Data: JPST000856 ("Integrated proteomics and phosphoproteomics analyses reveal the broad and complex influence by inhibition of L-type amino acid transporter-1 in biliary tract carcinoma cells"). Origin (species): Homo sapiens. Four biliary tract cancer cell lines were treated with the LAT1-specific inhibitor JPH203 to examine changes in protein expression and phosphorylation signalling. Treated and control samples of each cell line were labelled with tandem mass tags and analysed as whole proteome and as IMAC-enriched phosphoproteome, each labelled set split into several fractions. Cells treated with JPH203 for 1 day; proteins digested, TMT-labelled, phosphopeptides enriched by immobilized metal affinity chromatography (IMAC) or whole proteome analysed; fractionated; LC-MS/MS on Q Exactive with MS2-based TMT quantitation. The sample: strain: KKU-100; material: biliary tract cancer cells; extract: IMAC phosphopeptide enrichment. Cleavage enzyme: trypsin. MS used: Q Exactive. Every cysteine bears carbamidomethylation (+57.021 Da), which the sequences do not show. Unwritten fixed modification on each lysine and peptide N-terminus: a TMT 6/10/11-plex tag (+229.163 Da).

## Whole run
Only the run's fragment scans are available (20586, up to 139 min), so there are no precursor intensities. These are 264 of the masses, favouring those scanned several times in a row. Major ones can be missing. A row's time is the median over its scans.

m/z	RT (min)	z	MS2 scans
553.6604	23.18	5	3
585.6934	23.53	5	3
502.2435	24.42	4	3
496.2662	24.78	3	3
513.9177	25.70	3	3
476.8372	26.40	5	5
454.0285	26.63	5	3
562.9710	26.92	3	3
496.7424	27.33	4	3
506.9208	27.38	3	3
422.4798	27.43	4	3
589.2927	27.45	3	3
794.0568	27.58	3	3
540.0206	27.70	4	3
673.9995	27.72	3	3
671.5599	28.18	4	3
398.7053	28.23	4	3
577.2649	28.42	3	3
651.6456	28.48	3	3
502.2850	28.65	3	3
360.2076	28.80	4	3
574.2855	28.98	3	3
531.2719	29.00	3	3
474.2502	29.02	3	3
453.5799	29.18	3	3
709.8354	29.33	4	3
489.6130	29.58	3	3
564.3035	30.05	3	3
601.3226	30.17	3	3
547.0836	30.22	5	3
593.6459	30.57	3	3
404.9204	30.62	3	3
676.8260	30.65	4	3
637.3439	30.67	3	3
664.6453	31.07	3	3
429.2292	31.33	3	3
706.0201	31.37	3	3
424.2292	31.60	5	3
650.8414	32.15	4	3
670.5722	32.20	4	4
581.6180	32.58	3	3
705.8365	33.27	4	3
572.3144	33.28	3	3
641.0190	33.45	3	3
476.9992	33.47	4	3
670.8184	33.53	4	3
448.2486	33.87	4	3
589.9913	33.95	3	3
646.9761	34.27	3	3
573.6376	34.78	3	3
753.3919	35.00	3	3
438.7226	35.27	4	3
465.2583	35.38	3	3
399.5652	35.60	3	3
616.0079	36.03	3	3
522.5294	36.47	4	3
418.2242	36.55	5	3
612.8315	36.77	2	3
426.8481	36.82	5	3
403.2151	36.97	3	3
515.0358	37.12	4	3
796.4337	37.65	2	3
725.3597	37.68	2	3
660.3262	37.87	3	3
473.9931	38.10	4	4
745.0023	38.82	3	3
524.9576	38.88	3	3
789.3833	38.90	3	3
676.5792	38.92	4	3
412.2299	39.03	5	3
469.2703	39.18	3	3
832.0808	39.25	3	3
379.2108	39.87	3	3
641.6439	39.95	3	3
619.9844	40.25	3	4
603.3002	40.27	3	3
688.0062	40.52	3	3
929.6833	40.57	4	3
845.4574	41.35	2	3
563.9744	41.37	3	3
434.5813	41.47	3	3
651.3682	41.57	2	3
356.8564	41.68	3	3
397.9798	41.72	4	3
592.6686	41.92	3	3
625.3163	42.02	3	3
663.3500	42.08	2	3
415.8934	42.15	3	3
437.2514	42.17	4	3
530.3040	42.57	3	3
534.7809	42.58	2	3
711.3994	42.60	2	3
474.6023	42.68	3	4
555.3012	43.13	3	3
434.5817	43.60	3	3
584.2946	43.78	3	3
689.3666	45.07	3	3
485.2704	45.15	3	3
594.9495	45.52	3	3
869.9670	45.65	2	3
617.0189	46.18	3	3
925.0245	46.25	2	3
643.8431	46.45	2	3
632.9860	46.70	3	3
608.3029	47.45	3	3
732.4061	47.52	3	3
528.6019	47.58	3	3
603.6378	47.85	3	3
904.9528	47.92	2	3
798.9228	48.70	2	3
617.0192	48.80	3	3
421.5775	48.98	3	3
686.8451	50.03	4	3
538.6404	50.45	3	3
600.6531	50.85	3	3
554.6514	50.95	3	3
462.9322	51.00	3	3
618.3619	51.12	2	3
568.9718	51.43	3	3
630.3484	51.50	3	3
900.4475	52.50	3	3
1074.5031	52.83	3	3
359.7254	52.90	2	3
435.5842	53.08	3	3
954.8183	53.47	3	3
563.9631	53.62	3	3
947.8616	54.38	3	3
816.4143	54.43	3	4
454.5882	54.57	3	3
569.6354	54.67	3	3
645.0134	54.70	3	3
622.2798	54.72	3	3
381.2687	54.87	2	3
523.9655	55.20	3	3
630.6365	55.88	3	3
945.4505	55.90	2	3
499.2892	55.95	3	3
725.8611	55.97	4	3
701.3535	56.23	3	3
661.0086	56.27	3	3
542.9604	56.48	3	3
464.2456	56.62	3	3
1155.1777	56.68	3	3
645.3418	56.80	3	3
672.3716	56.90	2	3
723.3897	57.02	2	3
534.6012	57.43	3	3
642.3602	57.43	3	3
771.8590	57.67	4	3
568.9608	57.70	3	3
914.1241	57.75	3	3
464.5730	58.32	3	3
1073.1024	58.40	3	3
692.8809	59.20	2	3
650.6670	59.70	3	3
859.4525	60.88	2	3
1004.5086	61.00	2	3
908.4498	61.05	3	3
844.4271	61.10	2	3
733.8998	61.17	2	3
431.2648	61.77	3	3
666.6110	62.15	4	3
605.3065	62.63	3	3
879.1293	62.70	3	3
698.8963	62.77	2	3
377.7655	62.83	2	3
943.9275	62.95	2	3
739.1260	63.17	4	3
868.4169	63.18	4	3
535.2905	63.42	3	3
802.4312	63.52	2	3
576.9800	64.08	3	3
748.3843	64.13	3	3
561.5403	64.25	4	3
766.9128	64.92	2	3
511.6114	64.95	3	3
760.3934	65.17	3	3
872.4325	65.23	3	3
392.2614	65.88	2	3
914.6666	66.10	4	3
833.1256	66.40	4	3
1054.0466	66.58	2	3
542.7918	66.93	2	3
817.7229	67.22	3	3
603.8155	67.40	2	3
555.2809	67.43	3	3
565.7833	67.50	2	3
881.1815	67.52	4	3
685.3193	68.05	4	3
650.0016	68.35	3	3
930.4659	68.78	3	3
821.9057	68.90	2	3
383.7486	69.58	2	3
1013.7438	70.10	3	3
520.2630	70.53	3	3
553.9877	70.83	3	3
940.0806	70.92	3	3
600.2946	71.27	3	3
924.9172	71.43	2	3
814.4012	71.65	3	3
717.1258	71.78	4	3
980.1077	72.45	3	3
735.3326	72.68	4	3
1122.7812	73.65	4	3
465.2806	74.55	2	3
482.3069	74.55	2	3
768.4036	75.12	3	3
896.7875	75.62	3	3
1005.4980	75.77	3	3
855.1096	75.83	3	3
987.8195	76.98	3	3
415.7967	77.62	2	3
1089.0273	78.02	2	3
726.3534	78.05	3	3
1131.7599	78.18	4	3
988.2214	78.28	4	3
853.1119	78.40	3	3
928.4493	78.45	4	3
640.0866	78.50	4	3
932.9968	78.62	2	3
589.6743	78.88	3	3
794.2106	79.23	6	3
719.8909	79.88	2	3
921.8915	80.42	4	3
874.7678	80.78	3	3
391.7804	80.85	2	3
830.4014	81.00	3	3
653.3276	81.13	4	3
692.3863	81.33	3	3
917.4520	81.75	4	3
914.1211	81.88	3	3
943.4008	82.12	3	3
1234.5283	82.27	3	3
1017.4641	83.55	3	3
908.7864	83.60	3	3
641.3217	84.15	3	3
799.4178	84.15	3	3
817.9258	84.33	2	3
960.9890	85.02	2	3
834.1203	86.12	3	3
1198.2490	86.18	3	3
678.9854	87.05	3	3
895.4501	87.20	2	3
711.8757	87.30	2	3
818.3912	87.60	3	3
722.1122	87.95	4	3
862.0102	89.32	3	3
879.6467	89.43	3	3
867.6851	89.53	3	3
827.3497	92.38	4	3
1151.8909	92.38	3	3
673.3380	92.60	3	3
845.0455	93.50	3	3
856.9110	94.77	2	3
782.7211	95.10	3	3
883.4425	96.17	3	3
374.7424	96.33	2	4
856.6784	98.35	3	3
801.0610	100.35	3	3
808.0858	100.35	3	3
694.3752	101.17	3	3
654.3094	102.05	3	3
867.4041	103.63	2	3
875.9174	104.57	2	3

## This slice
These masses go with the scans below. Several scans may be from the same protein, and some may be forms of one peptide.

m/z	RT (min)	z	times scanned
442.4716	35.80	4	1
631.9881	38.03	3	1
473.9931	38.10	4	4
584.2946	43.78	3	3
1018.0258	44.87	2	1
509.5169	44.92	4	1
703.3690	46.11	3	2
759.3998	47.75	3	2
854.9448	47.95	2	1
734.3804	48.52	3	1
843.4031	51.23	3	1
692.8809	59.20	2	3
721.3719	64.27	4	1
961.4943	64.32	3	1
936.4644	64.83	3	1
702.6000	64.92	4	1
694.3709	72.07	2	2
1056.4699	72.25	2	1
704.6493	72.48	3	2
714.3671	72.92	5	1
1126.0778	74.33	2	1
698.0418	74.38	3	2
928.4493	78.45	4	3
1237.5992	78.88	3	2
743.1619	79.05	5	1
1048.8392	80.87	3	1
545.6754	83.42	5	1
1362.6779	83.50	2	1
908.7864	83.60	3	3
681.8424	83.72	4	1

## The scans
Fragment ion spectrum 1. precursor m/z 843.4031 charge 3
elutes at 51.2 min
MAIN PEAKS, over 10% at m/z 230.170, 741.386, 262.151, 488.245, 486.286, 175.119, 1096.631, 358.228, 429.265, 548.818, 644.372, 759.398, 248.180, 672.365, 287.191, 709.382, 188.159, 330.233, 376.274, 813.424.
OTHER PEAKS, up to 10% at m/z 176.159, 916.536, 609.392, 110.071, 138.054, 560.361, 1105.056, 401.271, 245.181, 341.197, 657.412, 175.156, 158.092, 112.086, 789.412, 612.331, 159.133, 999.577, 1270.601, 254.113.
Assignments:
mz,ion
112.086,imm R-NH3
158.092,y(1)-NH3
175.119,y(1)
230.170,tag ion
262.151,y(2)
287.191,b(1)
330.233,a(2)
358.228,b(2)
401.271,a(3)
429.265,b(3)
486.286,b(4)
488.245,y(4)
644.372,a(5)
672.365,b(5)
741.386,b(6)-H2O
759.398,b(6)
916.536,y(6)
999.577,y(7)-CH4SO
1096.631,y(8)-CH4SO
1270.601,b(12)-H3PO4
ID: GAAGWSPSS[Phospho]SGNPM[Oxidation]AKPESR
P(correct): 30%
Runners-up: GAAGWSPSSS[Phospho]GNPM[Oxidation]AKPESR (30%); GAAGWSPS[Phospho]SSGNPM[Oxidation]AKPESR (30%); GAAGWS[Phospho]PSSSGNPM[Oxidation]AKPESR (5%)
Same sequence; the site is what is uncertain.

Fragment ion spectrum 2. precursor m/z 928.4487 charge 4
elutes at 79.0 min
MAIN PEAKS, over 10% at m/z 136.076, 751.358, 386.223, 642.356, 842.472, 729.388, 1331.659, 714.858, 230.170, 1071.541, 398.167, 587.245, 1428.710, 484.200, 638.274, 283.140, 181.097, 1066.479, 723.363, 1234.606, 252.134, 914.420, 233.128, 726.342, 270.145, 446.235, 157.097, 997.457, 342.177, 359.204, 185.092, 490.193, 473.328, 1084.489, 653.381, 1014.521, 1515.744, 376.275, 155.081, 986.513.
Assignments:
mz,ion
136.076,imm Y
155.081,PG internal
157.097,SP-CO internal
185.092,SP internal
230.170,tag ion
252.134,PTA-H2O internal
270.145,PTA internal
283.140,PGQ internal
342.177,y(3)-NH3
359.204,y(3)
386.223,b(2)-H3PO4
398.167,PGQD internal
446.235,y(4)
484.200,b(2)
490.193,PYGGD internal
587.245,PPYGGD internal
638.274,b(4)
642.356,y(6)
653.381,b(5)-H3PO4
714.858,y(14)++
723.363,a(5)
729.388,y(7)
751.358,b(5)
842.472,y(8)
914.420,b(6)
997.457,b(7)-H2O
1014.521,y(10)
1071.541,y(11)
1084.489,b(8)-H2O
1234.606,y(12)
1331.659,y(13)
1428.710,y(14)
1515.744,y(15)
ID: SS[Phospho]PGLYTSPGQDSLQPTAVSPPYGGDISPVSPSR
P(correct): 70%
Runners-up: S[Phospho]SPGLYTSPGQDSLQPTAVSPPYGGDISPVSPSR (20%)
Same sequence; the site is what is uncertain.

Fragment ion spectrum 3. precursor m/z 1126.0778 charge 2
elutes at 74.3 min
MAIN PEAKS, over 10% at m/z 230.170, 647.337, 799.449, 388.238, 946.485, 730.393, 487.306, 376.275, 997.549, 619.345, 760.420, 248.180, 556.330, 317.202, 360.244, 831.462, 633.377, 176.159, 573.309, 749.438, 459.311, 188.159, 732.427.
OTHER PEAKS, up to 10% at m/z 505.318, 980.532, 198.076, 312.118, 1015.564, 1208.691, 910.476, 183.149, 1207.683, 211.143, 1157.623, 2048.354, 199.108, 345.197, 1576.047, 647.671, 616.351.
Assignments:
mz,ion
183.149,PL-CO internal
199.108,PT internal
211.143,PL internal
230.170,tag ion
317.202,b(1)
360.244,a(2)
376.275,y(1)
388.238,b(2)
459.311,a(3)
487.306,b(3)
505.318,y(2)
616.351,y(3)-NH3
619.345,a(4)
633.377,y(3)
647.337,b(4)
732.427,a(5)
760.420,b(5)
799.449,y(5)-H3PO4
831.462,b(6)
946.485,b(7)
997.549,y(7)-H3PO4
1207.683,y(9)-H3PO4
1208.691,y(9)-H3PO4 iso1
ID: SAVCIADPLPTPS[Phospho]QEK
P(correct): 95%

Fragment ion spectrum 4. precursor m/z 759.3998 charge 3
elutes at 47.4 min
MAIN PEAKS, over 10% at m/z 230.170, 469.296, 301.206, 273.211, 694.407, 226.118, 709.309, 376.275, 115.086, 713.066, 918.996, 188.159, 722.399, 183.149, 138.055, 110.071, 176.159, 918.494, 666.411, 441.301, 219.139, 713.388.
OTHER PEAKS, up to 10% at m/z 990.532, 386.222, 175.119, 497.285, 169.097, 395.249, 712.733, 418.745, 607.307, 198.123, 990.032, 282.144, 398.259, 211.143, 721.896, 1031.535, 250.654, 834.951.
Assignments:
mz,ion
175.119,y(1)
230.170,tag ion
273.211,a(1)
282.144,PPS internal
301.206,b(1)
398.259,b(2)
441.301,a(3)
469.296,b(3)
607.307,PPSLPD internal
666.411,a(5)
694.407,b(5)
722.399,y(6)-H3PO4
ID: APAPQPPSLPDRS[Phospho]PRPQR
P(correct): 85%
Runners-up: APAPQPPS[Phospho]LPDRSPRPQR (5%)
Same sequence; the site is what is uncertain.

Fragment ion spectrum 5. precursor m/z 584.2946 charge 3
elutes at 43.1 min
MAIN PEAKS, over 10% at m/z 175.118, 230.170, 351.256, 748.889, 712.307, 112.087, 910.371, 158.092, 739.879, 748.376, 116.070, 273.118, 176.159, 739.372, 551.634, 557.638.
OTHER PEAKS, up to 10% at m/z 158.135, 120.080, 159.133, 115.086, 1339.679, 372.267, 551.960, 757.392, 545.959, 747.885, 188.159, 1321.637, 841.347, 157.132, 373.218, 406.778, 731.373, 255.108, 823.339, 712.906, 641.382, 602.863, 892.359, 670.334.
Assignments:
mz,ion
112.087,imm R-NH3
120.080,imm F
158.092,y(1)-NH3
175.118,y(1)
230.170,tag ion
273.118,y(2)-NH3
372.267,b(2)++
406.778,b(3)-H3PO4++
551.634,prec-H3PO4+++
712.307,y(6)
731.373,b(8)++
823.339,y(7)-H2O
841.347,y(7)
910.371,y(8)-H3PO4
ID: KRS[Phospho]EGFSMDR
P(correct): 99%

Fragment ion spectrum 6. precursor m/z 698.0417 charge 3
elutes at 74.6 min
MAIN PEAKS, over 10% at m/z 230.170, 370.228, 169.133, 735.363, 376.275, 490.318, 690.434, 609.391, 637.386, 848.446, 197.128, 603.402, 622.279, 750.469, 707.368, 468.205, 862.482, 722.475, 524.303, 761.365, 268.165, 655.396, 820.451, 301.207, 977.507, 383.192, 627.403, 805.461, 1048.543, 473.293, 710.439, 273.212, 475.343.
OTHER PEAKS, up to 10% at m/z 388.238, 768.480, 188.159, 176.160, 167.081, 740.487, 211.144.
Assignments:
mz,ion
230.170,tag ion
268.165,PGL internal
273.212,a(1)
301.207,b(1)
370.228,b(2)-H3PO4
376.275,y(1)
468.205,b(2)
524.303,b(4)-H3PO4
622.279,b(4)
637.386,b(5)-H3PO4
707.368,a(5)
735.363,b(5)
ID: AS[Phospho]PGLSMYDQKK
P(correct): 85%
Runners-up: another sequence or form (15%)

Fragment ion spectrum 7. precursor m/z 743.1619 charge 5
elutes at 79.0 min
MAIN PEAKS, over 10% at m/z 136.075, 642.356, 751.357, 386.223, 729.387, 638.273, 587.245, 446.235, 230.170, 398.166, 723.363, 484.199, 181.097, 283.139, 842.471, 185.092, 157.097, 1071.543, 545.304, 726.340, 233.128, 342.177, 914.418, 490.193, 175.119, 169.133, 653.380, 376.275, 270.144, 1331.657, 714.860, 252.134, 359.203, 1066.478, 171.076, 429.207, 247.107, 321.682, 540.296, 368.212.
Assignments:
mz,ion
136.075,imm Y
157.097,SP-CO internal
175.119,y(1)
185.092,SP internal
230.170,tag ion
252.134,PTA-H2O internal
270.144,PTA internal
283.139,PGQ internal
321.682,y(6)++
342.177,y(3)-NH3
359.203,y(3)
386.223,b(2)-H3PO4
398.166,PGQD internal
429.207,y(4)-NH3
446.235,y(4)
484.199,b(2)
490.193,PYGGD internal
540.296,b(4)-H3PO4
545.304,y(5)
587.245,PPYGGD internal
638.273,b(4)
642.356,y(6)
653.380,b(5)-H3PO4
714.860,y(14)++
723.363,prec-H3PO4^5
729.387,y(7)
751.357,b(5)
842.471,y(8)
914.418,b(6)
1071.543,y(11)
1331.657,y(13)
ID: SS[Phospho]PGLYTSPGQDSLQPTAVSPPYGGDISPVSPSR with an M+1 precursor
P(correct): 75%
Runners-up: S[Phospho]SPGLYTSPGQDSLQPTAVSPPYGGDISPVSPSR with an M+1 precursor (10%); another sequence or form (15%)
Same sequence; the site is what is uncertain.

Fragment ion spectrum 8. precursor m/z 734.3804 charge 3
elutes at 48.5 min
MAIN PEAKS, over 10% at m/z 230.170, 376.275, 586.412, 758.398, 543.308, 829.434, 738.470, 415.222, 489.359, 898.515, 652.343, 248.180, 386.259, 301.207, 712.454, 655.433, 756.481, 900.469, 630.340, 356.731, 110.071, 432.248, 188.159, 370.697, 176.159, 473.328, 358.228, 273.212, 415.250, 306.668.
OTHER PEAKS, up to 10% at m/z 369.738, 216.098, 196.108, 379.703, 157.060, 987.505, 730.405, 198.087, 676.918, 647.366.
Assignments:
mz,ion
198.087,QS-H2O internal
216.098,QS internal
230.170,tag ion
358.228,b(1)
376.275,y(1)
415.250,b(2)
489.359,y(2)
543.308,b(3)
586.412,y(3)
630.340,b(4)
655.433,y(4)-H3PO4
730.405,a(5)
756.481,y(5)-H3PO4
758.398,b(5)
829.434,b(6)
900.469,b(7)
987.505,b(8)
ID: QGQSQAASSSSVTS[Phospho]PIK
P(correct): 95%

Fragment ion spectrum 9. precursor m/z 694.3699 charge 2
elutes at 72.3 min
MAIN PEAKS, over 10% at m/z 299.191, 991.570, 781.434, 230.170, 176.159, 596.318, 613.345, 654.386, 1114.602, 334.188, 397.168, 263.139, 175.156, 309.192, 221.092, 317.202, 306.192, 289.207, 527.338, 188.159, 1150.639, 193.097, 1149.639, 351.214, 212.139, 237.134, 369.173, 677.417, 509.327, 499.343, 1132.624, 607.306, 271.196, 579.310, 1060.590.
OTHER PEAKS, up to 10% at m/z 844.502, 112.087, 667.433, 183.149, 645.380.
Assignments:
mz,ion
112.087,imm R-NH3
230.170,tag ion
263.139,y(2)
351.214,PPR internal
369.173,a(1)
397.168,b(1)
509.327,b(3)-H3PO4
579.310,a(3)
596.318,y(5)-NH3
607.306,b(3)
613.345,y(5)
645.380,prec-H3PO4++
677.417,b(5)-H3PO4
781.434,y(7)
991.570,y(9)
ID: S[Phospho]PLPAPPRPF
P(correct): 70%
Runners-up: another sequence or form (30%)

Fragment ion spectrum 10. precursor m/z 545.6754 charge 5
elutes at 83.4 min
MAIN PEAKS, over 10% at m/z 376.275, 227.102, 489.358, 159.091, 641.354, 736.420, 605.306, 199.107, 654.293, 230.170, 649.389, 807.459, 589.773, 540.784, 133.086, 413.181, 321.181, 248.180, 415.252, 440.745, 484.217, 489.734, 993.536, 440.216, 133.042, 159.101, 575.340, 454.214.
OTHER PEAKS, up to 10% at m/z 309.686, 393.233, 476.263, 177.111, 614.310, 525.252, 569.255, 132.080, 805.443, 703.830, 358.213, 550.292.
Assignments:
mz,ion
133.042,imm C(cam)
159.091,imm W
199.107,PE-CO internal
227.102,PE internal
230.170,tag ion
321.181,b(4)-H3PO4++
376.275,y(1)
413.181,PEW internal
440.745,b(7)-H3PO4++
454.214,b(6)++
476.263,b(8)-H3PO4++
484.217,PEWA internal
489.358,y(2)
489.734,b(7)++
525.252,b(8)++
540.784,b(9)-H3PO4++
569.255,PAAAEE internal
589.773,b(9)++
605.306,b(10)-H3PO4++
641.354,b(4)-H3PO4
649.389,y(3)
654.293,b(10)++
703.830,b(11)++
736.420,y(4)
807.459,y(5)
993.536,y(6)
ID: DRAS[Phospho]PAAAEEVVPEWASCLK
P(correct): 99%

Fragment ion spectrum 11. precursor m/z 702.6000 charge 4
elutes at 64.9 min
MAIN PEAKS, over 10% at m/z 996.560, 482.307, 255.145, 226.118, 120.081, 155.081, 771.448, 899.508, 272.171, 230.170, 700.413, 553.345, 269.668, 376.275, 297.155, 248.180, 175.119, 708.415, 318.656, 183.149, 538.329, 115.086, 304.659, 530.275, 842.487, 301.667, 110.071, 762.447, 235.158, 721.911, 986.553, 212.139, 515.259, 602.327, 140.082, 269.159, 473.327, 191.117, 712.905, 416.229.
Assignments:
mz,ion
120.081,imm F
155.081,PG internal
175.119,y(1)
226.118,PQ internal
230.170,tag ion
255.145,y(2)-NH3
272.171,y(2)
297.155,QPA internal
301.667,b(3)-H3PO4++
482.307,y(4)
515.259,PGAAFA internal
553.345,y(5)
602.327,b(3)-H3PO4
700.413,y(6)
771.448,y(7)
842.487,y(8)
899.508,y(9)
996.560,y(10)
ID: M[Oxidation]RS[Phospho]PQPARPGS[Phospho]AAVPGAAFAPIPR
P(correct): 90%

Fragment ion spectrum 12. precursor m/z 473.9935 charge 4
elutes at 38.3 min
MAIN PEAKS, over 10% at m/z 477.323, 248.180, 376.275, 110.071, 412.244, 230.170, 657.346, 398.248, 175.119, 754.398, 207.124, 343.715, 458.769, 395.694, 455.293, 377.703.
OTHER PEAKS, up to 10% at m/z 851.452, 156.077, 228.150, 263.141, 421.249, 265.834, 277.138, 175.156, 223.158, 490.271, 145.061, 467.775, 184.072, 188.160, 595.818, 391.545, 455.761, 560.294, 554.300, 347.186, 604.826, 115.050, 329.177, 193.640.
Assignments:
mz,ion
110.071,imm H
175.119,y(1)
193.640,b(1)++
228.150,b(2)-H3PO4++
230.170,tag ion
277.138,b(2)++
329.177,y(5)++
377.703,y(6)++
395.694,b(5)-H2O++
455.293,b(2)-H3PO4
560.294,y(4)
657.346,y(5)
754.398,y(6)
851.452,y(7)
ID: RS[Phospho]PASPHPPPFTHR
P(correct): 95%
Runners-up: RSPAS[Phospho]PHPPPFTHR (5%)
Same sequence; the site is what is uncertain.

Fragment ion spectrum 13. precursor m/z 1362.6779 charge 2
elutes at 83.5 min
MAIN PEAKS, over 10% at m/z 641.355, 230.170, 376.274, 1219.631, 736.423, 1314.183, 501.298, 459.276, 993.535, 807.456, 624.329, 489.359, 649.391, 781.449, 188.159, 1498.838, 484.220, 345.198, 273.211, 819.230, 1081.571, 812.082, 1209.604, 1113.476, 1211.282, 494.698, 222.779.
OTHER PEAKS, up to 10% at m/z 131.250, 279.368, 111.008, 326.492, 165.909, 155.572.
Same neutral mass as scan 10, at another charge and at about the same time. Recurring here: scan 10's y(1), y(2), y(3), y(4), y(5) and y(6).
Assignments:
mz,ion
230.170,tag ion
345.198,b(1)
376.274,y(1)
484.220,PEWA internal
489.359,y(2)
501.298,b(2)
641.355,b(4)-H3PO4
649.391,y(3)
736.423,y(4)
807.456,y(5)
993.535,y(6)
1209.604,b(10)-H3PO4
1219.631,y(8)
ID: DRAS[Phospho]PAAAEEVVPEWASCLK
P(correct): 99%

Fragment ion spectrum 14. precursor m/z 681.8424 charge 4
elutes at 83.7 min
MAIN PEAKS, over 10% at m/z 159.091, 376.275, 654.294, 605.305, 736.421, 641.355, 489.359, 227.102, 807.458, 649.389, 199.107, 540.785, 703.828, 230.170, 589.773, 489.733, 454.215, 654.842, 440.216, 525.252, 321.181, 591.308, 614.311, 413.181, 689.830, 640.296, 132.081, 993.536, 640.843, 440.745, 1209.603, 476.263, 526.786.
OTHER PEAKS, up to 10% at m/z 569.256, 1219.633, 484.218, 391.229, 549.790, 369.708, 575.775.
Same neutral mass as scan 10, in a different charge state and at about the same time. Recurring here: scan 10's b(10)++, b(11)++, y(1), y(2), y(3), y(4), y(5) and y(6).
Assignments:
mz,ion
159.091,imm W
199.107,PE-CO internal
227.102,PE internal
230.170,tag ion
321.181,b(4)-H3PO4++
369.708,b(5)-H3PO4++
376.275,y(1)
413.181,PEW internal
440.216,PAAAE internal
440.745,b(7)-H3PO4++
454.215,b(6)++
476.263,b(8)-H3PO4++
484.218,PEWA internal
489.359,y(2)
489.733,b(7)++
525.252,b(8)++
540.785,b(9)-H3PO4++
569.256,PAAAEE internal
589.773,b(9)++
605.305,b(10)-H3PO4++
641.355,b(4)-H3PO4
649.389,y(3)
654.294,b(10)++
654.842,b(11)-H3PO4++
703.828,b(11)++
736.421,y(4)
807.458,y(5)
993.536,y(6)
1209.603,b(10)-H3PO4
1219.633,y(8)
ID: DRAS[Phospho]PAAAEEVVPEWASCLK
P(correct): 99%

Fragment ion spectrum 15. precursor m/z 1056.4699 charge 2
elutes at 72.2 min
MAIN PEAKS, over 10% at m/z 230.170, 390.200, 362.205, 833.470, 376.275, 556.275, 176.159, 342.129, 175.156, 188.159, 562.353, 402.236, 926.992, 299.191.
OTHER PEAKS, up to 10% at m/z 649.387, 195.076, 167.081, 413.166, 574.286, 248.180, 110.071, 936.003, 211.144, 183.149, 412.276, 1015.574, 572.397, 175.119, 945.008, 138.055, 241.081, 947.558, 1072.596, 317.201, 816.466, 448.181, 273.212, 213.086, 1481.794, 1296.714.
Assignments:
mz,ion
183.149,LP-CO internal
211.144,LP internal
230.170,tag ion
362.205,a(1)
376.275,y(1)
390.200,b(1)
556.275,b(3)-H2O
562.353,y(2)
574.286,b(3)
649.387,y(3)
833.470,y(5)
1015.574,y(7)-H3PO4
ID: CPSPT[Phospho]M[Oxidation]S[Phospho]LPSSWK
P(correct): 50%
Runners-up: CPS[Phospho]PTM[Oxidation]S[Phospho]LPSSWK (40%)
Same sequence; the site is what is uncertain.

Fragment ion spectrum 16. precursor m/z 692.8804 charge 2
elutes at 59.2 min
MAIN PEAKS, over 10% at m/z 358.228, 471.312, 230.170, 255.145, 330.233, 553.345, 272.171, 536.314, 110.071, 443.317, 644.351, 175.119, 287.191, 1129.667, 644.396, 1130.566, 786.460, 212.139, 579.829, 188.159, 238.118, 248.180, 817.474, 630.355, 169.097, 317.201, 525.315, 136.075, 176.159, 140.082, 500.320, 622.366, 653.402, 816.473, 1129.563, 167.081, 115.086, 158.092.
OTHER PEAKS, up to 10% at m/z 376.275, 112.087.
Assignments:
mz,ion
112.087,imm R-NH3
158.092,y(1)-NH3
169.097,PA internal
175.119,y(1)
230.170,tag ion
255.145,y(2)-NH3
272.171,y(2)
287.191,b(1)
330.233,a(2)
358.228,b(2)
443.317,a(3)
471.312,b(3)
536.314,y(5)-NH3
553.345,y(5)
622.366,y(6)-H3PO4
816.473,y(8)-H3PO4
ID: GALPPS[Phospho]PALPR
P(correct): 99%

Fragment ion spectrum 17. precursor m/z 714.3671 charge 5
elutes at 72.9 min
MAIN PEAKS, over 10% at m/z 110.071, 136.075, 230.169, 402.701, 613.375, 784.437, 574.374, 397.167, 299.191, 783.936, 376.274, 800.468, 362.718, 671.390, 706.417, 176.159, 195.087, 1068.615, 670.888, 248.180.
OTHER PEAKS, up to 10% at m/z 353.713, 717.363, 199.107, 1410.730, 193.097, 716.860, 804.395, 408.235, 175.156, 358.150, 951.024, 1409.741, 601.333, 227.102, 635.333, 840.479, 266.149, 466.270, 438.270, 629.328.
Assignments:
mz,ion
110.071,imm H
136.075,imm Y
195.087,HG internal
199.107,TP internal
227.102,PE internal
230.169,tag ion
266.149,PPA internal
358.150,HGY internal
362.718,b(5)-H3PO4++
376.274,y(1)
397.167,b(1)
402.701,b(5)-H2O++
574.374,y(3)
613.375,y(9)++
635.333,b(10)-H2O++
670.888,y(10)++
671.390,y(10)++ iso1
716.860,b(11)-H3PO4++
717.363,b(11)-H3PO4++ iso1
783.936,y(12)++
784.437,y(12)++ iso1
800.468,y(5)
804.395,b(5)-H2O
840.479,y(13)++
ID: S[Phospho]PARTPPASLY[Phospho]HGYLPEN[Deamidated]GVLRPEPTK with an M+1 precursor
P(correct): 80%
Runners-up: S[Phospho]PART[Phospho]PPASLYHGYLPENGVLRPEPTK with an M+2 precursor (10%)

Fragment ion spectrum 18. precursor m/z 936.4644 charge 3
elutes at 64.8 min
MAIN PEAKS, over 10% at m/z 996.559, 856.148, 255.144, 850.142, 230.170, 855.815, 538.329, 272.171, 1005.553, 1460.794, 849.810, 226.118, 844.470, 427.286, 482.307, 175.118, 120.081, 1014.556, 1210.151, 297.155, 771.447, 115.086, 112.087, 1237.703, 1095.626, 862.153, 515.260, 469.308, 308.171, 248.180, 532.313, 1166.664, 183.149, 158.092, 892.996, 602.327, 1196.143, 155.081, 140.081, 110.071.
The same neutral mass as scan 11, at another charge and at about the same time. Shared peaks include scan 11's y(1), y(2), y(4), y(7) and y(10).
Assignments:
mz,ion
112.087,imm R-NH3
120.081,imm F
155.081,PG internal
158.092,y(1)-NH3
175.118,y(1)
226.118,PQ internal
230.170,tag ion
255.144,y(2)-NH3
272.171,y(2)
297.155,QPA internal
469.308,b(2)-CH4SO
482.307,y(4)
515.260,PGAAFA internal
602.327,b(3)-H3PO4
771.447,y(7)
844.470,y(18)-H3PO4++
892.996,y(19)-H3PO4++
996.559,y(10)
1005.553,y(21)-H3PO4++
1095.626,y(11)
1166.664,y(12)
1237.703,y(13)
1460.794,y(16)-H3PO4
ID: M[Oxidation]RS[Phospho]PQPARPGS[Phospho]AAVPGAAFAPIPR
P(correct): 99%

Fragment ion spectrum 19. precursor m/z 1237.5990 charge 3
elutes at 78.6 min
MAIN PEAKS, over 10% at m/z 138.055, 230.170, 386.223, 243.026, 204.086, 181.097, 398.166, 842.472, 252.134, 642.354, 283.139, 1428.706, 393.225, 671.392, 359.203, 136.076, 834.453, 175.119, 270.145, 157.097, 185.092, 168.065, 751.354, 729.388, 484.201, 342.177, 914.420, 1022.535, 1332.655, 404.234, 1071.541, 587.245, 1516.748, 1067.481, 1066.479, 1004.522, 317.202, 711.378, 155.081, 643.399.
Assignments:
mz,ion
136.076,imm Y
175.119,y(1)
230.170,tag ion
252.134,PTA-H2O internal
270.145,PTA internal
283.139,PGQ internal
317.202,b(1)
342.177,y(3)-NH3
359.203,y(3)
386.223,b(2)-H2O
398.166,PGQD internal
404.234,b(2)
587.245,PPYGGD internal
642.354,y(6)
643.399,a(5)
671.392,b(5)
711.378,y(7)-H2O
729.388,y(7)
834.453,b(6)
842.472,y(8)
1004.522,b(8)-H2O
1022.535,b(8)
1071.541,y(11)
1428.706,y(14)
ID: SSPGLYTSPGQDS[Phospho]LQPTAVSPPYGGDISPVSPSR
P(correct): 35%
Runners-up: SSPGLYTSPGQDSLQPTAVS[Phospho]PPYGGDISPVSPSR (20%); SSPGLYTS[Phospho]PGQDSLQPTAVSPPYGGDISPVSPSR (15%); SSPGLYT[Phospho]SPGQDSLQPTAVSPPYGGDISPVSPSR (10%); another sequence or form (20%)
Same sequence; the site is what is uncertain.

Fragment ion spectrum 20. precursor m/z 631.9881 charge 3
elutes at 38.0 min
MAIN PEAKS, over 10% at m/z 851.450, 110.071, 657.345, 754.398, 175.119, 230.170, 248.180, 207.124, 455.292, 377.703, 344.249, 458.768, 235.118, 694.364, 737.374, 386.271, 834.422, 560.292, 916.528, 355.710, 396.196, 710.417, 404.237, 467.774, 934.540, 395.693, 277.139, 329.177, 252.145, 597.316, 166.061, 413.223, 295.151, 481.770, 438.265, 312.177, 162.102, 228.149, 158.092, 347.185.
Assignments:
mz,ion
110.071,imm H
158.092,y(1)-NH3
175.119,y(1)
207.124,PH-CO internal
228.149,b(2)-H3PO4++
230.170,tag ion
235.118,PH internal
277.139,b(2)++
295.151,y(2)-NH3
312.177,y(2)
329.177,y(5)++
355.710,b(5)-H3PO4++
377.703,y(6)++
386.271,b(1)
395.693,b(5)-H2O++
396.196,y(3)-NH3
404.237,b(6)-H3PO4++
413.223,y(3)
455.292,b(2)-H3PO4
560.292,y(4)
657.345,y(5)
710.417,b(5)-H3PO4
737.374,y(6)-NH3
754.398,y(6)
834.422,y(7)-NH3
851.450,y(7)
ID: RS[Phospho]PASPHPPPFTHR with an M+1 precursor
P(correct): 98%

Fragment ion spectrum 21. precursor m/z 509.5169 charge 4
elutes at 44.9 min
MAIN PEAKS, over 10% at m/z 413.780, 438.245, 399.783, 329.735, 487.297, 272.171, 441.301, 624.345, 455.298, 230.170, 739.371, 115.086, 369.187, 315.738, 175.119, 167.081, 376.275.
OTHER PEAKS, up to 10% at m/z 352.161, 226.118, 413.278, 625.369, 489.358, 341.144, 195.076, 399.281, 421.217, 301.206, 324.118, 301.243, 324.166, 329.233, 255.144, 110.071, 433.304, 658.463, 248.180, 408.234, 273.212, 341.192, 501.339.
Assignments:
mz,ion
175.119,y(1)
226.118,PQ internal
230.170,tag ion
255.144,y(2)-NH3
272.171,y(2)
273.212,a(1)
301.206,b(1)
329.735,b(2)++
341.144,PQD internal
341.192,y(3)-H3PO4
413.780,b(4)++
438.245,y(4)-H3PO4
487.297,b(5)++
624.345,y(6)-H3PO4
658.463,b(2)
739.371,y(7)-H3PO4
ID: AKPAM[Oxidation]PQDSVPS[Phospho]PR
P(correct): 99%

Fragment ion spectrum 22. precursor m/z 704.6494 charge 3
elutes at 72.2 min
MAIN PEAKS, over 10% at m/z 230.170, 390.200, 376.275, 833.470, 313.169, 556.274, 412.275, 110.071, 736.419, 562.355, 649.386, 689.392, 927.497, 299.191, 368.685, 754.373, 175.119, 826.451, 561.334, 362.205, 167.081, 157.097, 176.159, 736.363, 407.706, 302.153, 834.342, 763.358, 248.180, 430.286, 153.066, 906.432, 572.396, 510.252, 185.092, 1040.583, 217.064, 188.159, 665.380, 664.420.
Assignments:
mz,ion
230.170,tag ion
362.205,a(1)
376.275,y(1)
390.200,b(1)
556.274,b(3)-H3PO4
562.355,y(2)
649.386,y(3)
736.419,y(4)
754.373,b(5)-H3PO4
833.470,y(5)
834.342,b(5)-H2O
ID: CPS[Phospho]PTM[Oxidation]S[Phospho]LPSSWK
P(correct): 90%
Runners-up: CPS[Phospho]PT[Phospho]M[Oxidation]SLPSSWK (10%)
Same sequence; the site is what is uncertain.

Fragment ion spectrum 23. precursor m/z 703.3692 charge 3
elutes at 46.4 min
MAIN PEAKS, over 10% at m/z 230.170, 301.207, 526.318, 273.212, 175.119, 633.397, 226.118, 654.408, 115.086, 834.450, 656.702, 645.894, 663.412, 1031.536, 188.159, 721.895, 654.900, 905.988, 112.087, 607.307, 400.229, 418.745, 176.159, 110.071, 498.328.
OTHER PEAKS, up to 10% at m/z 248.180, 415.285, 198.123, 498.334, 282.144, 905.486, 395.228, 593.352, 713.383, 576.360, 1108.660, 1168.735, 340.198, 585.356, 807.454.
Compared with scan 4, this peptide measures about 168.09 Da lighter. Shared peaks include scan 4's b(1) and y(1). Shifted by that mass: that scan's b(5) to 526.318 (b(3) here).
Assignments:
mz,ion
112.087,imm R-NH3
175.119,y(1)
230.170,tag ion
273.212,a(1)
282.144,PPS internal
301.207,b(1)
395.228,PPSL internal
400.229,y(3)
498.328,a(3)
526.318,b(3)
607.307,PPSLPD internal
807.454,b(6)
ID: APQPPSLPDRS[Phospho]PRPQR
P(correct): 80%
Runners-up: another sequence or form (20%)

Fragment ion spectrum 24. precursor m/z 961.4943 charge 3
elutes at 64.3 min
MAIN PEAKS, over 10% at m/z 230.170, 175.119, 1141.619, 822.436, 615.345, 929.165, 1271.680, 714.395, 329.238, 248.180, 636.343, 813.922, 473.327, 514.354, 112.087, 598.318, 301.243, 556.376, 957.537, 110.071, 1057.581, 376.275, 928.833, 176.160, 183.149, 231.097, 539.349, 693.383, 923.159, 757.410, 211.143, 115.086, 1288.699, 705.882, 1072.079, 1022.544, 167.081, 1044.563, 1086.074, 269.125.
Assignments:
mz,ion
112.087,imm R-NH3
175.119,y(1)
183.149,PL-CO internal
211.143,PL internal
230.170,tag ion
231.097,TE internal
301.243,a(1)
329.238,b(1)
539.349,b(3)-NH3
556.376,b(3)
598.318,y(5)-NH3
615.345,y(5)
636.343,b(10)++
705.882,b(11)-NH3++
714.395,b(11)++
757.410,y(14)-H3PO4++
822.436,b(13)-H3PO4++
928.833,prec-H3PO4+++
929.165,prec-H3PO4+++ iso1
957.537,y(9)
1044.563,y(10)
1057.581,b(8)
1141.619,y(11)
1271.680,b(10)
ID: VARPTSSEVDRFS[Phospho]PSGSVVPLTER
P(correct): 90%

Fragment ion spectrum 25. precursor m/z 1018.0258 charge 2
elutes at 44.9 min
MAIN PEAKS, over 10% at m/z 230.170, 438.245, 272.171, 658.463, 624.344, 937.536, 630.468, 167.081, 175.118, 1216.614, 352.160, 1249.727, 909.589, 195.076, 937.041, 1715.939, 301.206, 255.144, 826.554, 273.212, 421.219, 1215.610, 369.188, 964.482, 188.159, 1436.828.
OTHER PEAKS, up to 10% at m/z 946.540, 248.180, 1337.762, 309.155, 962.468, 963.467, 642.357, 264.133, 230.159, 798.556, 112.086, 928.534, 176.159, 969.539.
The same neutral mass as scan 21, at another charge and at about the same time. Shared peaks include scan 21's b(1), b(2), y(1) and y(2).
Assignments:
mz,ion
112.086,imm R-NH3
175.118,y(1)
230.170,tag ion
255.144,y(2)-NH3
272.171,y(2)
273.212,a(1)
301.206,b(1)
438.245,y(4)-H3PO4
624.344,y(6)-H3PO4
630.468,a(2)
658.463,b(2)
798.556,a(4)
826.554,b(4)
909.589,b(5)-CH4SO
964.482,y(9)-H3PO4
1249.727,b(8)-CH4SO
ID: AKPAM[Oxidation]PQDSVPS[Phospho]PR
P(correct): 98%

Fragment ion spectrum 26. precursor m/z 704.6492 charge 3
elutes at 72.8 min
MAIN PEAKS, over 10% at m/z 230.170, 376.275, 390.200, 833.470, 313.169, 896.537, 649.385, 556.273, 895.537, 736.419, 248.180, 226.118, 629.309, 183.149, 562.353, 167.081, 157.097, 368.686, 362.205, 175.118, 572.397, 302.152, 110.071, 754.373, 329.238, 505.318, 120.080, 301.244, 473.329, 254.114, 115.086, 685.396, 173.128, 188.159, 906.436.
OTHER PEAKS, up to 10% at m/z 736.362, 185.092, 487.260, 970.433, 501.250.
Same precursor as scan 22. The peaks in common include scan 22's b(1), y(1), y(2), y(3), y(4) and y(5).
Assignments:
mz,ion
230.170,tag ion
362.205,a(1)
376.275,y(1)
390.200,b(1)
556.273,b(3)-H3PO4
562.353,y(2)
649.385,y(3)
736.419,y(4)
754.373,b(5)-H3PO4
833.470,y(5)
ID: CPS[Phospho]PTM[Oxidation]S[Phospho]LPSSWK
P(correct): 90%
Runners-up: CPS[Phospho]PT[Phospho]M[Oxidation]SLPSSWK (5%)
Same sequence; the site is what is uncertain.

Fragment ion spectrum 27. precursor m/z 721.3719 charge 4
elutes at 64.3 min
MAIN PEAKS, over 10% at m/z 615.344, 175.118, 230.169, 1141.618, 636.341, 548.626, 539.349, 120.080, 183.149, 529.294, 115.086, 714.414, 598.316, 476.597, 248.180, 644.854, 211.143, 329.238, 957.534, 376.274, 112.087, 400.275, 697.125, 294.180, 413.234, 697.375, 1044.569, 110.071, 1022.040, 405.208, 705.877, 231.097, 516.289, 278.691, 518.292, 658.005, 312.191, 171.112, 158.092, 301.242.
Same neutral mass as scan 24, at another charge and at about the same time. Shared peaks include that scan's b(1), b(10)++, y(1), y(5), y(9), y(10) and y(11).
Assignments:
mz,ion
112.087,imm R-NH3
120.080,imm F
158.092,y(1)-NH3
175.118,y(1)
183.149,PL-CO internal
211.143,PL internal
230.169,tag ion
231.097,TE internal
278.691,b(3)++
294.180,PLT-H2O internal
301.242,a(1)
312.191,PLT internal
329.238,b(1)
400.275,b(2)
405.208,y(3)
476.597,b(11)+++
518.292,y(4)
529.294,b(8)++
539.349,b(3)-NH3
598.316,y(5)-NH3
615.344,y(5)
636.341,b(10)++
705.877,b(11)-NH3++
714.414,y(6)
957.534,y(9)
1044.569,y(10)
1141.618,y(11)
ID: VARPTSSEVDRFS[Phospho]PSGSVVPLTER
P(correct): 98%

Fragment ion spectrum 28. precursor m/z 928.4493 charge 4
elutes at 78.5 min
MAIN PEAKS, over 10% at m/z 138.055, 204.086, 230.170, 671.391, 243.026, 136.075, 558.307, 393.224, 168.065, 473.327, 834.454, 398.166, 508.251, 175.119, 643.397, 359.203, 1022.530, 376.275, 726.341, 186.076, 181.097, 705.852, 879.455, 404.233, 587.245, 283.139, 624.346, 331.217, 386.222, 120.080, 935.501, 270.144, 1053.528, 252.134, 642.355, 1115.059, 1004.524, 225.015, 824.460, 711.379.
Assignments:
mz,ion
136.075,imm Y
175.119,y(1)
230.170,tag ion
252.134,PTA-H2O internal
270.144,PTA internal
283.139,PGQ internal
359.203,y(3)
386.222,b(2)-H2O
398.166,PGQD internal
404.233,b(2)
558.307,b(4)
587.245,PPYGGD internal
624.346,y(6)-H2O
642.355,y(6)
643.397,a(5)
671.391,b(5)
705.852,y(14)-H3PO4++
711.379,y(7)-H3PO4
824.460,y(8)-H3PO4
834.454,b(6)
935.501,b(7)
1004.524,b(8)-H2O
1022.530,b(8)
1053.528,y(11)-H3PO4
ID: SSPGLYTSPGQDSLQPTAVSPPYGGDIS[Phospho]PVSPSR
P(correct): 70%
Runners-up: SSPGLYTSPGQDSLQPTAVSPPYGGDISPVS[Phospho]PSR (20%)
Same sequence; the site is what is uncertain.

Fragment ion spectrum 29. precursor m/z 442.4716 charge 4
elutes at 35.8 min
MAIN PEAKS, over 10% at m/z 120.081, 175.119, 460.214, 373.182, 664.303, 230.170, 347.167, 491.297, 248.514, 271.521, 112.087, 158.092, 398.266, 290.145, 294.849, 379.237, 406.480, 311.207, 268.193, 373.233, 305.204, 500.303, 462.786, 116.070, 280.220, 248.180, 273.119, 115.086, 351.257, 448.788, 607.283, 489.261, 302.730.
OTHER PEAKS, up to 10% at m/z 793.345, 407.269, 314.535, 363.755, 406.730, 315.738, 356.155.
Assignments:
mz,ion
112.087,imm R-NH3
120.081,imm F
158.092,y(1)-NH3
175.119,y(1)
230.170,tag ion
248.514,b(2)+++
273.119,y(2)-NH3
290.145,y(2)
363.755,b(2)-NH3++
373.182,y(3)-CH4SO
460.214,y(4)-CH4SO
607.283,y(5)-CH4SO
664.303,y(6)-CH4SO
793.345,y(7)-CH4SO
ID: KRS[Phospho]EGFSM[Oxidation]DR
P(correct): 45%
Runners-up: KRSEGFS[Phospho]M[Oxidation]DR (45%)
Same sequence; the site is what is uncertain.

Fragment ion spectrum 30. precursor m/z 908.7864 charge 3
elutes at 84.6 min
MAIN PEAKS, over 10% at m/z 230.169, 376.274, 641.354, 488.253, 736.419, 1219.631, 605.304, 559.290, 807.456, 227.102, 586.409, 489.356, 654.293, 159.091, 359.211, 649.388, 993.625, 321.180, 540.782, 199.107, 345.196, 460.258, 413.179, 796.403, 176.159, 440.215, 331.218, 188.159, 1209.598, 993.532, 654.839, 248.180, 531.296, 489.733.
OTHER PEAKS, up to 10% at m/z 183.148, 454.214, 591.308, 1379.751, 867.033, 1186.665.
The same neutral mass as scan 14, at another charge. Recurring here: scan 14's b(10)++, y(1), y(2), y(3), y(4), y(5), y(6) and y(8).
Assignments:
mz,ion
159.091,imm W
199.107,PE-CO internal
227.102,PE internal
230.169,tag ion
321.180,b(4)-H3PO4++
345.196,b(1)
376.274,y(1)
413.179,PEW internal
440.215,PAAAE internal
454.214,b(6)++
489.356,y(2)
489.733,b(7)++
540.782,b(9)-H3PO4++
605.304,b(10)-H3PO4++
641.354,b(4)-H3PO4
649.388,y(3)
654.293,b(10)++
654.839,b(11)-H3PO4++
736.419,y(4)
807.456,y(5)
993.532,y(6)
1209.598,b(10)-H3PO4
1219.631,y(8)
ID: DRAS[Phospho]PAAAEEVVPEWASCLK
P(correct): 99%

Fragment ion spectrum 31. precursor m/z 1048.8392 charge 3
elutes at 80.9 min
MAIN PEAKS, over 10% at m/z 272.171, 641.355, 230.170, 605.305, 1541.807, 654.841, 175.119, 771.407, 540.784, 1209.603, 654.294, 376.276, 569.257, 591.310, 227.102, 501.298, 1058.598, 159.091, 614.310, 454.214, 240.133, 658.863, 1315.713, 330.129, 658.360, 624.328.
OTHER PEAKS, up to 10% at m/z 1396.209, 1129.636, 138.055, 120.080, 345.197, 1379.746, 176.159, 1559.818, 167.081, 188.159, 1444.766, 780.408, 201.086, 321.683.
Against scan 30, this peptide measures about 420.16 Da heavier. Shared peaks include that scan's b(1), b(6)++ and b(10)++.
Assignments:
mz,ion
159.091,imm W
175.119,y(1)
201.086,AE internal
227.102,PE internal
230.170,tag ion
240.133,PAA internal
272.171,y(2)
330.129,AEE internal
345.197,b(1)
454.214,b(6)++
501.298,b(2)
540.784,b(9)-H3PO4++
569.257,PAAAEE internal
605.305,b(10)-H3PO4++
614.310,y(8)++
641.355,b(4)-H3PO4
654.294,b(10)++
654.841,b(11)-H3PO4++
658.360,y(9)-H3PO4++
658.863,y(9)-H3PO4++ iso1
771.407,y(11)-H3PO4++
1058.598,y(7)-H3PO4
1129.636,y(8)-H3PO4
1209.603,b(10)-H3PO4
1315.713,y(9)-H3PO4
1444.766,y(10)-H3PO4
1541.807,y(11)-H3PO4
ID: DRAS[Phospho]PAAAEEVVPEWASCLKS[Phospho]PR
P(correct): 95%

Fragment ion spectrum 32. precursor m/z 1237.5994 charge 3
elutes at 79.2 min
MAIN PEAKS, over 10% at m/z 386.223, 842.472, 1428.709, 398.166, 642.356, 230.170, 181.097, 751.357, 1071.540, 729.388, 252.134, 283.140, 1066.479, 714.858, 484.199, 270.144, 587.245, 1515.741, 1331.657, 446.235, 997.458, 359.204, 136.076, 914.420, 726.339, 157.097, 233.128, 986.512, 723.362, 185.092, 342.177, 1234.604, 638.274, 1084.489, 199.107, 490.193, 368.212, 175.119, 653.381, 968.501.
Assignments:
mz,ion
136.076,imm Y
157.097,SP-CO internal
175.119,y(1)
181.097,PT-H2O internal
185.092,SP internal
199.107,PT internal
230.170,tag ion
252.134,PTA-H2O internal
270.144,PTA internal
283.140,PGQ internal
342.177,y(3)-NH3
359.204,y(3)
386.223,b(2)-H3PO4
398.166,PGQD internal
446.235,y(4)
484.199,b(2)
490.193,PYGGD internal
587.245,PPYGGD internal
638.274,b(4)
642.356,y(6)
653.381,b(5)-H3PO4
714.858,y(14)++
723.362,a(5)
729.388,y(7)
751.357,b(5)
842.472,y(8)
914.420,b(6)
997.458,b(7)-H2O
1071.540,y(11)
1084.489,b(8)-H2O
1234.604,y(12)
1331.657,y(13)
1428.709,y(14)
1515.741,y(15)
ID: SS[Phospho]PGLYTSPGQDSLQPTAVSPPYGGDISPVSPSR
P(correct): 75%
Runners-up: S[Phospho]SPGLYTSPGQDSLQPTAVSPPYGGDISPVSPSR (15%)
Same sequence; the site is what is uncertain.

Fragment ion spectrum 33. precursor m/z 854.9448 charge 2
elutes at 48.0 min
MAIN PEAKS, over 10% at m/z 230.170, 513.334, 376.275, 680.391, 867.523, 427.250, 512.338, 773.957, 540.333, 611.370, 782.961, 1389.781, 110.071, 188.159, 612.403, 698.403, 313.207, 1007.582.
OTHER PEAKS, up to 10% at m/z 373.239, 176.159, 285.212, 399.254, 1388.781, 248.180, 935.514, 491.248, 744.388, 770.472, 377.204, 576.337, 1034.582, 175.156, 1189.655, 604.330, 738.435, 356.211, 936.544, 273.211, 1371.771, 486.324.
Assignments:
mz,ion
110.071,imm H
230.170,tag ion
376.275,y(1)
377.204,b(1)
427.250,b(2)-CH4SO
491.248,b(2)
513.334,y(2)
540.333,b(3)-CH4SO
576.337,a(3)
604.330,b(3)
611.370,b(4)-CH4SO
612.403,y(3)
744.388,b(5)-H3PO4
770.472,y(5)
867.523,y(6)
936.544,y(7)-H3PO4
1007.582,y(8)-H3PO4
ID: M[Oxidation]NIAS[Phospho]PGTVHK
P(correct): 99%

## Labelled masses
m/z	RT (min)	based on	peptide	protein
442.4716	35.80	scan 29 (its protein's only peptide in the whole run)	KRS[Phospho]EGFSM[Oxidation]DR (site uncertain)	HDGFL2 (rests on one peptide)
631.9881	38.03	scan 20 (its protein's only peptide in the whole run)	RS[Phospho]PASPHPPPFTHR with an M+1 precursor	CPEB4 (rests on one peptide)
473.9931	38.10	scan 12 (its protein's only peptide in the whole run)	RS[Phospho]PASPHPPPFTHR (site uncertain)	CPEB4 (rests on one peptide)
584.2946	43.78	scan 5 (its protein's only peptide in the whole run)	KRS[Phospho]EGFSMDR	HDGFL2 (rests on one peptide)
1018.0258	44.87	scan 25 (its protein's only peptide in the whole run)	AKPAM[Oxidation]PQDSVPS[Phospho]PR	ACLY (rests on one peptide)
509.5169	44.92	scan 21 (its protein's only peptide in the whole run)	AKPAM[Oxidation]PQDSVPS[Phospho]PR	ACLY (rests on one peptide)
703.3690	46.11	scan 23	APQPPSLPDRS[Phospho]PRPQR (uncertain)	SYNPO (or a close relative), if the peptide is right
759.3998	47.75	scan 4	APAPQPPSLPDRS[Phospho]PRPQR (site uncertain)	SYNPO (or a close relative)
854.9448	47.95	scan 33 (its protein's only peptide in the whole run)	M[Oxidation]NIAS[Phospho]PGTVHK	SNRK (rests on one peptide)
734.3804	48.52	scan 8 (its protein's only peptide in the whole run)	QGQSQAASSSSVTS[Phospho]PIK	CCNT2 (rests on one peptide)
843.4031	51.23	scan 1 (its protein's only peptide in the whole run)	GAAGWSPSS[Phospho]SGNPM[Oxidation]AKPESR (site uncertain)	THAP4 (rests on one peptide)
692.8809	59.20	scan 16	GALPPS[Phospho]PALPR	SYNPO (or a close relative)
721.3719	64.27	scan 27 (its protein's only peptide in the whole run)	VARPTSSEVDRFS[Phospho]PSGSVVPLTER	ZBTB37 (rests on one peptide)
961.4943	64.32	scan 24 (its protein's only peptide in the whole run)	VARPTSSEVDRFS[Phospho]PSGSVVPLTER	ZBTB37 (rests on one peptide)
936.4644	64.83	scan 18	M[Oxidation]RS[Phospho]PQPARPGS[Phospho]AAVPGAAFAPIPR	SYNPO
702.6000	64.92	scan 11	M[Oxidation]RS[Phospho]PQPARPGS[Phospho]AAVPGAAFAPIPR	SYNPO
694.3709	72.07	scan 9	S[Phospho]PLPAPPRPF (uncertain)	SYNPO, if the peptide is right
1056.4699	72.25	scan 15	CPSPT[Phospho]M[Oxidation]S[Phospho]LPSSWK (site uncertain)	SYNPO (or a close relative)
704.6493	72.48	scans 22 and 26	CPS[Phospho]PTM[Oxidation]S[Phospho]LPSSWK (site uncertain)	SYNPO (or a close relative)
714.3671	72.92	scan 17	S[Phospho]PARTPPASLY[Phospho]HGYLPEN[Deamidated]GVLRPEPTK with an M+1 precursor (modification uncertain)	SYNPO (or a close relative)
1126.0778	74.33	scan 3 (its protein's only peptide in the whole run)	SAVCIADPLPTPS[Phospho]QEK	POP1 (rests on one peptide)
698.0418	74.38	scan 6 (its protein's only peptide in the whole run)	AS[Phospho]PGLSMYDQKK	TRIM66 (rests on one peptide)
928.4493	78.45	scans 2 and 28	SSPGLYTSPGQDSLQPTAVSPPYGGDIS[Phospho]PVSPSR (site uncertain)	SYNPO (or a close relative)
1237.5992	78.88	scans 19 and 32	SS[Phospho]PGLYTSPGQDSLQPTAVSPPYGGDISPVSPSR (site uncertain)	SYNPO (or a close relative)
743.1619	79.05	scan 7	SS[Phospho]PGLYTSPGQDSLQPTAVSPPYGGDISPVSPSR with an M+1 precursor (site uncertain)	SYNPO (or a close relative)
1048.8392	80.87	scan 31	DRAS[Phospho]PAAAEEVVPEWASCLKS[Phospho]PR	SYNPO (or a close relative)
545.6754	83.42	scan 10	DRAS[Phospho]PAAAEEVVPEWASCLK	SYNPO (or a close relative)
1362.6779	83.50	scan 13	DRAS[Phospho]PAAAEEVVPEWASCLK	SYNPO (or a close relative)
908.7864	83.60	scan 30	DRAS[Phospho]PAAAEEVVPEWASCLK	SYNPO (or a close relative)
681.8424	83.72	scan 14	DRAS[Phospho]PAAAEEVVPEWASCLK	SYNPO (or a close relative)

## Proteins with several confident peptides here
- Scans 2, 4, 7, 10, 11, 13, 14, 15, 16, 17, 18, 19, 22, 26, 28, 30, 31 and 32: 8 peptides of Isoform 2 of Synaptopodin (SYNPO, Q8N3V7-2). These scans cover residues 269-286, 438-460, 508-520, 535-561, 605-615, 619-652 and 802-825 of its 903 residues. 7 of the peptides could also come from a close relative. Scans 9 and 23 may belong here too.